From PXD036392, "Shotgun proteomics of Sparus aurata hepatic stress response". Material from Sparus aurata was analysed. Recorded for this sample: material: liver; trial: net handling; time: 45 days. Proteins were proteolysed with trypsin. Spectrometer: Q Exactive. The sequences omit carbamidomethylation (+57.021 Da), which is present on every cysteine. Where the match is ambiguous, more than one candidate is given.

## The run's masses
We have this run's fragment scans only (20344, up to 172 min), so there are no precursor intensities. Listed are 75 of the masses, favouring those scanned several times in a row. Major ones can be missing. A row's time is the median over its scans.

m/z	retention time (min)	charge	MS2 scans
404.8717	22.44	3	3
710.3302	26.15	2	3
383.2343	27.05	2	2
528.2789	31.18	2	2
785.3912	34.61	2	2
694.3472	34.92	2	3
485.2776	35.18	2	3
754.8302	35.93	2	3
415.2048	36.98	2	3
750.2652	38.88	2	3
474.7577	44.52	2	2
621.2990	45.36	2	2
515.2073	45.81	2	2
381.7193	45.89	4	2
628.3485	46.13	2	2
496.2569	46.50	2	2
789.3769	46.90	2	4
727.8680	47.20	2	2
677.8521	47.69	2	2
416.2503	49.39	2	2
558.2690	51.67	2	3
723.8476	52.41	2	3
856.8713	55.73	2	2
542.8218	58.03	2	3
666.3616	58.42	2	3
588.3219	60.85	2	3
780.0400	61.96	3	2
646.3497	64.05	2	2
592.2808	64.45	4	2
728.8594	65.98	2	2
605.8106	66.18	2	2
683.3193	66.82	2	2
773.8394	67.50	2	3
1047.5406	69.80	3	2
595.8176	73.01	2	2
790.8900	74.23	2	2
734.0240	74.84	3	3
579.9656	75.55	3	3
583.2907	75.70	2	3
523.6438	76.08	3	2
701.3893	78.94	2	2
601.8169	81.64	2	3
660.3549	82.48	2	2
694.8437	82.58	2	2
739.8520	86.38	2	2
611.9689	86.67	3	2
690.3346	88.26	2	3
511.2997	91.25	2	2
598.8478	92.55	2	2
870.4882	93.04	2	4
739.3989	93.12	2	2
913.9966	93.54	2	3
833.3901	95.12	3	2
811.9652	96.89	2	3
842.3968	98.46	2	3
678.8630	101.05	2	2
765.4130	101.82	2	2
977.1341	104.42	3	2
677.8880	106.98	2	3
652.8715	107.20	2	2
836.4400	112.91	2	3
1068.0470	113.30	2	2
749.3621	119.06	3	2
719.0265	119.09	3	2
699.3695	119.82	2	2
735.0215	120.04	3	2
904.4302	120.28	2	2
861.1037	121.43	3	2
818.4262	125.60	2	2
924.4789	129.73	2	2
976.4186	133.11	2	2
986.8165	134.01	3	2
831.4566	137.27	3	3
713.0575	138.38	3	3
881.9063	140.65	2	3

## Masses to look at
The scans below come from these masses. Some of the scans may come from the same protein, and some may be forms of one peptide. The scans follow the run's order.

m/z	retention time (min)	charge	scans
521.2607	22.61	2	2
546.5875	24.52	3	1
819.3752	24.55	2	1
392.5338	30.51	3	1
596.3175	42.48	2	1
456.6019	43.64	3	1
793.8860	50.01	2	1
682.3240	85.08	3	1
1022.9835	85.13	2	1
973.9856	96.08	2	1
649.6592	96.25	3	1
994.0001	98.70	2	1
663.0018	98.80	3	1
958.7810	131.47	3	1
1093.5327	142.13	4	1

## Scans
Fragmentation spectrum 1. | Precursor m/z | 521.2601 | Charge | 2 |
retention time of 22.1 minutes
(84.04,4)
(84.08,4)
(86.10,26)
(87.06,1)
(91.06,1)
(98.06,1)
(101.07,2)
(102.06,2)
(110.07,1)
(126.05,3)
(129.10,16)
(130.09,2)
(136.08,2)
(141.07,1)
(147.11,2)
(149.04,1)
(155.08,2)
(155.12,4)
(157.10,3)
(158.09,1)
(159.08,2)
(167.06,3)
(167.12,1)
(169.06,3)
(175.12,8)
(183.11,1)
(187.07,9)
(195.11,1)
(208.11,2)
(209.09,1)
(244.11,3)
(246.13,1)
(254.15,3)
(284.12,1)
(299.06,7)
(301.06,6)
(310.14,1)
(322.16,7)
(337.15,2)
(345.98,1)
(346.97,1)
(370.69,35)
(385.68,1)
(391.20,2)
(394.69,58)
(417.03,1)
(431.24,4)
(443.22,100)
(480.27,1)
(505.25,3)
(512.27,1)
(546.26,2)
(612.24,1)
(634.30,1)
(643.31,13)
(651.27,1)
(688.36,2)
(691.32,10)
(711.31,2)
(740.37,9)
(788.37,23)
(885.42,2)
Peak assignments: y1 175.12, y4 505.25, y5 634.30, y6 691.32, y7 788.37, y7++ 394.69, y8 885.42, y8++ 443.22, b2 157.10, b3 254.15, y1-NH3 158.09, y7-H2O++ 385.68, a2 129.10, internal PG 155.08, internal GE-CO 159.08, internal PP-CO 167.12, internal GE-H2O 169.06, internal GE 187.07, internal PP 195.11, internal PGE 284.12, internal PPGECA 612.24, imm E-H2O 84.04, imm E 102.06
Likeliest peptide: GVPPGECAVR [99%]
From: Betaine--homocysteine S-methyltransferase 1-like (LOC115582329, A0A671UZA2)

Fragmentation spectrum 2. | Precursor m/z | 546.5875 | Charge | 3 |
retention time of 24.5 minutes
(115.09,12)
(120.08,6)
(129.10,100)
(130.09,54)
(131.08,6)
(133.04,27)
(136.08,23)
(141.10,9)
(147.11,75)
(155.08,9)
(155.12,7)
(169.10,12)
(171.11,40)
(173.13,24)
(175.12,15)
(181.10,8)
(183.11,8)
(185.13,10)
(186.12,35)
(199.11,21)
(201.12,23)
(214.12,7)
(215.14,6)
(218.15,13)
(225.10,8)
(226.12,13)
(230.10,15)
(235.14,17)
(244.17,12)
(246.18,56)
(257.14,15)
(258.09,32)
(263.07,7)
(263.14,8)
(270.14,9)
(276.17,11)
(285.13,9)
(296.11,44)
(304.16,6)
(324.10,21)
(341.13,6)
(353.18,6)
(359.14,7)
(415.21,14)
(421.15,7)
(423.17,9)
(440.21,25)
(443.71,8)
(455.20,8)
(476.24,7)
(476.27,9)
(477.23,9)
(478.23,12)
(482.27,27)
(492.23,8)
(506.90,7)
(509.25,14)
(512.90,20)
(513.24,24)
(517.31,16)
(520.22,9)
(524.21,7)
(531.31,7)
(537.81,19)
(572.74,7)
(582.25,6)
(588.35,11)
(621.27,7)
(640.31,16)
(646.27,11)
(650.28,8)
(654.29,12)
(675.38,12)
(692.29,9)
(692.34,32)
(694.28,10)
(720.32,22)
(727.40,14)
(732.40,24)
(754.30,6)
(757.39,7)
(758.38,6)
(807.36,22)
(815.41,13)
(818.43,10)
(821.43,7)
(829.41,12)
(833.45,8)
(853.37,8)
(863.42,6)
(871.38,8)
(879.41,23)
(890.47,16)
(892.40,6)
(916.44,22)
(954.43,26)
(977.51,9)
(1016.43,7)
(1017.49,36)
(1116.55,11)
Peak assignments: y1 147.11, y2 246.18, y4 476.27, y6 692.34, y7 829.41, y7++ 415.21, y8 916.44, y9 1017.49, y9++ 509.25, y10 1116.55, y11++ 640.31, y12++ 720.32, y13+++ 512.90, b2 199.11, b3 359.14, b5 621.27, y1-H2O 129.10, y1-NH3 130.09, b2-H2O 181.10, b3-H2O 341.13, b10-H2O++ 572.74, a2 171.11, internal PCY 421.15, internal CYV 423.17, internal PCYV 520.22, internal CYVT 524.21, imm C(cam) 133.04, imm Y 136.08, y13+++ iso1 513.24
Likeliest peptide: TPCYVTSHSETEVK [99%]
From: a variant or close relative of Betaine--homocysteine S-methyltransferase 1-like (LOC115582329, A0A671UZA2)

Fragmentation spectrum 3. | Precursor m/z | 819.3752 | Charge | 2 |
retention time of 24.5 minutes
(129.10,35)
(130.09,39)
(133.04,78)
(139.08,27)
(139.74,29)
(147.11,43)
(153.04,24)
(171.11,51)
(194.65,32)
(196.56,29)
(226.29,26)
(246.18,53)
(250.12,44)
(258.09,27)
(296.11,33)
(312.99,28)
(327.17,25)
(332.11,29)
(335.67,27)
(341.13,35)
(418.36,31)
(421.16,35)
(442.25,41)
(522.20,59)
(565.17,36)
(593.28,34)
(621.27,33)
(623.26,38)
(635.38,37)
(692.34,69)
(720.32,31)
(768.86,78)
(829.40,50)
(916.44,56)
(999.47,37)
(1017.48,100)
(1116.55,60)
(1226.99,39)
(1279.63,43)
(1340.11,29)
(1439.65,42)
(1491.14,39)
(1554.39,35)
The same neutral mass as scan 2, at another charge and at about the same time. The peaks in common include scan 2's y1, y2, y6, y7, y8, y9, y10 and y12++.
Peak assignments: y1 147.11, y2 246.18, y6 692.34, y7 829.40, y8 916.44, y9 1017.48, y10 1116.55, y11 1279.63, y12 1439.65, y12++ 720.32, y13++ 768.86, b4 522.20, b5 621.27, y1-H2O 129.10, y1-NH3 130.09, y9-H2O 999.47, b3-H2O 341.13, b11-H2O++ 623.26, a2 171.11, internal PC 258.09, imm C(cam) 133.04
Likeliest peptide: TPCYVTSHSETEVK [99%]
From: a variant or close relative of Betaine--homocysteine S-methyltransferase 1-like (LOC115582329, A0A671UZA2)

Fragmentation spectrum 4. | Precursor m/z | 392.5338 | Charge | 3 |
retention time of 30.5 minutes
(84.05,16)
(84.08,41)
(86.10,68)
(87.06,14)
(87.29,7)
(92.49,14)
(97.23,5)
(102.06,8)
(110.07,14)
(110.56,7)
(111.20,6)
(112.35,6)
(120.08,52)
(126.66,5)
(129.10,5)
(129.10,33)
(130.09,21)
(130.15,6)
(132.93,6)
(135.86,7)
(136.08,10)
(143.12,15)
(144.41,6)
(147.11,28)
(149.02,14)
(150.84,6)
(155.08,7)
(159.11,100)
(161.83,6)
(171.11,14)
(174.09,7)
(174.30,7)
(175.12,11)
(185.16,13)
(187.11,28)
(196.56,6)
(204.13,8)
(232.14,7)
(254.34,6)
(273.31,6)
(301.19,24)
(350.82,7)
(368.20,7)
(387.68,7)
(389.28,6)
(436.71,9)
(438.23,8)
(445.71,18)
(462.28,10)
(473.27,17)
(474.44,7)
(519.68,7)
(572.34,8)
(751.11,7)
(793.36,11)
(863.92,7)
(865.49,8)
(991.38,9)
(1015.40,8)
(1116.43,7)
Peak assignments: y1 147.11, y3 438.23, y6 793.36, y7++ 445.71, b2 187.11, y1-H2O 129.10, y1-NH3 130.09, y7-H2O++ 436.71, a2 159.11, imm Q-NH3 84.05, imm K-NH3 84.08, imm H 110.07, imm Y 136.08
Likeliest peptide: SVVPSMHYQK [98%]
From: Carnitine O-palmitoyltransferase 2, mitochondrial (CPT2, A0A671UYL3)

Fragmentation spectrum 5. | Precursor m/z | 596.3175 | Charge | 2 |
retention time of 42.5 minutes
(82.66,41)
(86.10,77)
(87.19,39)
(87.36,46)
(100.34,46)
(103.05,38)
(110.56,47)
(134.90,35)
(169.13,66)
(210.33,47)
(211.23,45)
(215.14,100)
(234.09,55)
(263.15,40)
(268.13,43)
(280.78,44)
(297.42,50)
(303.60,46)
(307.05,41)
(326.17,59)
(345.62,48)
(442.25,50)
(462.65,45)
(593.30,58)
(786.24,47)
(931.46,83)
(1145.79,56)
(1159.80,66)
Peak assignments: none made
Likeliest peptide: none found

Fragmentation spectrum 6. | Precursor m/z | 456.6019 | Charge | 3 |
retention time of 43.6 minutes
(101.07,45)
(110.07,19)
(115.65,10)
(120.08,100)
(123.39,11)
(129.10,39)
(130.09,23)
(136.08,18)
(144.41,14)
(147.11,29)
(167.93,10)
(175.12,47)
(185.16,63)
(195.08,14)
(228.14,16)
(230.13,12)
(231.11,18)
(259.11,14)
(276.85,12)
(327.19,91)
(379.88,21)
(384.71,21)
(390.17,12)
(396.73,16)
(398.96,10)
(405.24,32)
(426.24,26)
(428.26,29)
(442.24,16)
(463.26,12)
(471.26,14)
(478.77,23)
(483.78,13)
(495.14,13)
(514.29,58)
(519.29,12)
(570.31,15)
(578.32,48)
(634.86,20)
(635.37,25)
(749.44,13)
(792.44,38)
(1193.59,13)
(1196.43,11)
Peak assignments: y1 175.12, y4 428.26, y7++ 405.24, y8++ 478.77, y9++ 514.29, y10++ 578.32, y11++ 634.86, y7-NH3 792.44, y7-NH3++ 396.73, a2 185.16, internal PQRPGV 635.37, imm Q 101.07, imm F 120.08
Likeliest peptide: VLQAFPQRPGVR [99%]
From: Sepiapterin reductase (SPR, A0A671YBV4)

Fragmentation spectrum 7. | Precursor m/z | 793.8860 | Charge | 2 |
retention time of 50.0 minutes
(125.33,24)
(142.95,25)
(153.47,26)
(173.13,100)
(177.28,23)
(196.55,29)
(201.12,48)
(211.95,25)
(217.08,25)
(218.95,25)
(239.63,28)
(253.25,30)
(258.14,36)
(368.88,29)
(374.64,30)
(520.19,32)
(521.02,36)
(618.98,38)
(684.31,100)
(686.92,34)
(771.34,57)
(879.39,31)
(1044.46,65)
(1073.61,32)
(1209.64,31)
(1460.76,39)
Peak assignments: y6 684.31, y7 771.34, y9 1044.46, b2 201.12, b3 258.14, a2 173.13
Likeliest peptide: TVGATLCISPHGDMK [90%]
From: Betaine--homocysteine S-methyltransferase 1-like (LOC115582329, A0A671UZA2)

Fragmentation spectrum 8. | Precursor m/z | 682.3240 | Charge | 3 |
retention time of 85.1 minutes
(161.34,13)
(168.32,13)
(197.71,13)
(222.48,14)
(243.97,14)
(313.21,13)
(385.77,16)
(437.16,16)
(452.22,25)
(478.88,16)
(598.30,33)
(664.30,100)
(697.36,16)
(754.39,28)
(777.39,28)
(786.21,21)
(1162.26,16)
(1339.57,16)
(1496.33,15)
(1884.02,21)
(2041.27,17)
Peak assignments: y3 452.22, y5 664.30, y6 777.39, b6 598.30, b7 697.36, b8 754.39
Likeliest peptide: CPAVVAVGPCEQLPDYNR [90%]
From: Mitochondrial-processing peptidase subunit beta (UQCRC1, A0A671VLZ9)

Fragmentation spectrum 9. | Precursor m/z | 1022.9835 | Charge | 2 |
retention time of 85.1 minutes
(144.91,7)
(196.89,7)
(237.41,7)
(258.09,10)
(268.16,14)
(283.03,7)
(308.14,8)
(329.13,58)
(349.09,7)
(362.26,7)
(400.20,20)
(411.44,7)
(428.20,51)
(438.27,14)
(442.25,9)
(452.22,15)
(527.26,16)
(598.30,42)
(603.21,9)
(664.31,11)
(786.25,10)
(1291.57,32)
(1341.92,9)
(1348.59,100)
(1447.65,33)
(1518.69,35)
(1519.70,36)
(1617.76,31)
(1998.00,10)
Same neutral mass as scan 8, at another charge and at about the same time. The peaks in common include scan 8's b6, y3 and y5.
Peak assignments: y3 452.22, y5 664.31, y10 1291.57, y11 1348.59, y12 1447.65, y13 1518.69, y14 1617.76, b2 258.09, b3 329.13, b4 428.20, b5 527.26, b6 598.30, a4 400.20, internal PAV 268.16, internal PAVVA 438.27, y13 iso1 1519.70
Likeliest peptide: CPAVVAVGPCEQLPDYNR [99%]
From: Mitochondrial-processing peptidase subunit beta (UQCRC1, A0A671VLZ9)

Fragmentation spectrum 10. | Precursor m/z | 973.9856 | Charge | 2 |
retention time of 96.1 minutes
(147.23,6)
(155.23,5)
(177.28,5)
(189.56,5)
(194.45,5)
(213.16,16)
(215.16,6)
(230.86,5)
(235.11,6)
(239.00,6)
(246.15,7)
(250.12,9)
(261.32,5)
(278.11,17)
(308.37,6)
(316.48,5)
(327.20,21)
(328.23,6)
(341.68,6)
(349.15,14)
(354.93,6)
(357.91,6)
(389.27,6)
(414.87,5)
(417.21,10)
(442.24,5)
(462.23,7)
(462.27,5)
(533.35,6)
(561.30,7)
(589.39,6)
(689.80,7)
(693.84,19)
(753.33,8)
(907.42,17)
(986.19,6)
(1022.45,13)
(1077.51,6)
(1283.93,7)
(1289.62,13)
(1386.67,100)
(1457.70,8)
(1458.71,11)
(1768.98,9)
Peak assignments: y2 246.15, y8 907.42, y9 1022.45, y12 1289.62, y13 1386.67, y13++ 693.84, y14 1457.70, b2 213.16, b3 327.20, b5 561.30, internal YA 235.11, internal NY-CO 250.12, internal NY 278.11, internal NYA 349.15, internal LNYA 462.23, y14 iso1 1458.71
Likeliest peptide: VLNYAPGPLDTAMQTEAR [90%]
From: Sepiapterin reductase (SPR, A0A671YBV4)

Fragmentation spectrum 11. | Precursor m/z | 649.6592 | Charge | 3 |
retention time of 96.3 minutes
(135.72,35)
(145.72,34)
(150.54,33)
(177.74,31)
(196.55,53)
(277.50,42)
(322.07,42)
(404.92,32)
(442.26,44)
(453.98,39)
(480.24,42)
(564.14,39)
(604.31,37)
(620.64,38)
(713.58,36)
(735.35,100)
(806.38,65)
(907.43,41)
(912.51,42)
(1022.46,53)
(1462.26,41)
Peak assignments: y5 604.31, y6 735.35, y7 806.38, y8 907.43, y9 1022.46, internal PGPLD 480.24
Likeliest peptide: VLNYAPGPLDTAMQTEAR [90%]
From: Sepiapterin reductase (SPR, A0A671YBV4)

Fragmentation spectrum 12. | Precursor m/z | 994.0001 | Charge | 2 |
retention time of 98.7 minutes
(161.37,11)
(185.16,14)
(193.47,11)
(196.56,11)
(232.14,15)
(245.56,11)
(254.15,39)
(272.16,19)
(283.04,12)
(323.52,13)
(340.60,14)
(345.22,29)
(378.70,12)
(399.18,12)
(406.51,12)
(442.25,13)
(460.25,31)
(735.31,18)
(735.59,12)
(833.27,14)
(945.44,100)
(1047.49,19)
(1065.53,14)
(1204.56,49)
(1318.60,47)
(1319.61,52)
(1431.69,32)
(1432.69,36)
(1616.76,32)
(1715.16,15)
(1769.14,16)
Peak assignments: y2 232.14, y3 345.22, y4 460.25, y6 735.31, y8 945.44, y11 1204.56, y12 1318.60, y13 1431.69, y15 1616.76, b3 272.16, b3-H2O 254.15, y12 iso1 1319.61, y13 iso1 1432.69
Likeliest peptide: ASLVGQLNGTTPICDDIGR [99%]
From: Mitochondrial-processing peptidase subunit beta (UQCRC1, A0A671VLZ9)

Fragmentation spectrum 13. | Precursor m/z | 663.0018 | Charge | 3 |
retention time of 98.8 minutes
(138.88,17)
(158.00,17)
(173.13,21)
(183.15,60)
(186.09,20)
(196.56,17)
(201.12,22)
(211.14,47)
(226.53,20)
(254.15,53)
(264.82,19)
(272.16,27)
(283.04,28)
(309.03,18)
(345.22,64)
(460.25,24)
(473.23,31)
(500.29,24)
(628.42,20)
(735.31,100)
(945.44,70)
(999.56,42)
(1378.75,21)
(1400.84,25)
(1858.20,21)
The same neutral mass as scan 12, at another charge and at about the same time. Recurring here: that scan's b3, y3, y4, y6 and y8.
Peak assignments: y3 345.22, y4 460.25, y6 735.31, y8 945.44, y8++ 473.23, b3 272.16, b3-H2O 254.15, internal SL-CO 173.13, internal PI-CO 183.15, internal GQ 186.09, internal SL 201.12, internal PI 211.14
Likeliest peptide: ASLVGQLNGTTPICDDIGR [90%]
From: Mitochondrial-processing peptidase subunit beta (UQCRC1, A0A671VLZ9)

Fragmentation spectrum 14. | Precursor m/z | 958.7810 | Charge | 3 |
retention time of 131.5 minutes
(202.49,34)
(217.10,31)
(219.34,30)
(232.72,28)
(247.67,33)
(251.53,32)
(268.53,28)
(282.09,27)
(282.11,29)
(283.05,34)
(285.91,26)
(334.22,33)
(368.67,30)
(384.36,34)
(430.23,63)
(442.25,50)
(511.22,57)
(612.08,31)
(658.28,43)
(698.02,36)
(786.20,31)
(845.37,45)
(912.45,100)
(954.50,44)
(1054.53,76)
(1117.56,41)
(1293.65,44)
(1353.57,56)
Peak assignments: y4 430.23, y8 912.45, y10 1054.53, b4 511.22, b5 658.28
Likeliest peptide: SPYYFPETEYEPAFVAAPFTHPGEK [60%]
From: ADP-ribosyl cyclase/cyclic ADP-ribose hydrolase (A0A671WGJ0), if the peptide is right

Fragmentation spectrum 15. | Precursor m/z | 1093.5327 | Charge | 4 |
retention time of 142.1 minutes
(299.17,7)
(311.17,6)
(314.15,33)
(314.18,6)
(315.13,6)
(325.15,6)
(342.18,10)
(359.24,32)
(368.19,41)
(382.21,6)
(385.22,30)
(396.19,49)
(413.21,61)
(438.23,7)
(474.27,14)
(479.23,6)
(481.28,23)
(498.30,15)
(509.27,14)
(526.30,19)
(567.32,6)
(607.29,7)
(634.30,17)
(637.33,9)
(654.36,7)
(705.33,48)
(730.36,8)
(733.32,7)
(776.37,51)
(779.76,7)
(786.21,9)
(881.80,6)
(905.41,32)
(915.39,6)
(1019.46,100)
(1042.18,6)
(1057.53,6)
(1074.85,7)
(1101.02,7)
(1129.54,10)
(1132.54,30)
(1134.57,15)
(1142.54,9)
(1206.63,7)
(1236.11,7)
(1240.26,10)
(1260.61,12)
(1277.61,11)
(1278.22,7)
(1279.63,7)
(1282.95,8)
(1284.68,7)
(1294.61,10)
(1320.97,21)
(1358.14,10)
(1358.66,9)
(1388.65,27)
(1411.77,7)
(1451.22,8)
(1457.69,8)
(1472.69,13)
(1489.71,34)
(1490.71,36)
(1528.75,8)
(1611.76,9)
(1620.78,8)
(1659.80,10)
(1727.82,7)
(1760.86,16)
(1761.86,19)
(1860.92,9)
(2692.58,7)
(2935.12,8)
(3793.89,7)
Peak assignments: y3 359.24, y4 474.27, y5 634.30, y6 705.33, y7 776.37, y8 905.41, y9 1019.46, y10 1132.54, y11 1260.61, y13 1388.65, y14 1489.71, y16 1659.80, y17 1760.86, b4 314.15, b5 413.21, b6 526.30, b7 654.36, y14-NH3 1472.69, b5-NH3 396.19, b6-NH3 509.27, b7-NH3 637.33, b30-NH3++ 1611.76, a5 385.22, a6 498.30, internal NEA 315.13, internal GANV 342.18, y14 iso1 1490.71, y17 iso1 1761.86
Likeliest peptide: AGANVIQTFTFYCSEDKLELSHVTGITGAQINEAACDLAR [90%]
From: Betaine--homocysteine S-methyltransferase 1-like (LOC115582329, A0A671UZA2)

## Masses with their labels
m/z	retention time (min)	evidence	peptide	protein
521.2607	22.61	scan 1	GVPPGECAVR	Betaine--homocysteine S-methyltransferase 1-like (A0A671UZA2)
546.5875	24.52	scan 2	TPCYVTSHSETEVK	a variant or close relative of Betaine--homocysteine S-methyltransferase 1-like (A0A671UZA2)
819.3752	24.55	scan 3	TPCYVTSHSETEVK	a variant or close relative of Betaine--homocysteine S-methyltransferase 1-like (A0A671UZA2)
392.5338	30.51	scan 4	SVVPSMHYQK	CPT2
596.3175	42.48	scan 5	no label	-
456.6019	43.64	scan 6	VLQAFPQRPGVR	SPR
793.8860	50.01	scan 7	TVGATLCISPHGDMK	Betaine--homocysteine S-methyltransferase 1-like (A0A671UZA2)
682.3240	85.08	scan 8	CPAVVAVGPCEQLPDYNR	UQCRC1
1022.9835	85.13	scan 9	CPAVVAVGPCEQLPDYNR	UQCRC1
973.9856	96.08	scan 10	VLNYAPGPLDTAMQTEAR	SPR
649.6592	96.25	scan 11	VLNYAPGPLDTAMQTEAR	SPR
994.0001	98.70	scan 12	ASLVGQLNGTTPICDDIGR	UQCRC1
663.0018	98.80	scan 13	ASLVGQLNGTTPICDDIGR	UQCRC1
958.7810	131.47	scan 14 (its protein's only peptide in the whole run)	SPYYFPETEYEPAFVAAPFTHPGEK (uncertain)	ADP-ribosyl cyclase/cyclic ADP-ribose hydrolase (A0A671WGJ0), if the peptide is right (rests on one peptide)
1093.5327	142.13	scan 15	AGANVIQTFTFYCSEDKLELSHVTGITGAQINEAACDLAR	Betaine--homocysteine S-methyltransferase 1-like (A0A671UZA2)

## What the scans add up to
- Scans 1, 2, 3, 7 and 15: 4 peptides of Betaine--homocysteine S-methyltransferase 1-like (LOC115582329, A0A671UZA2) or of its close relatives.
- Scans 6, 10 and 11: 2 peptides of Sepiapterin reductase (SPR, A0A671YBV4). These scans cover residues 146-157 and 201-218 of its 269 residues.
- Scans 8, 9, 12 and 13: 2 peptides of Mitochondrial-processing peptidase subunit beta (UQCRC1, A0A671VLZ9). These scans cover residues 467-485 and 523-540 of its 550 residues.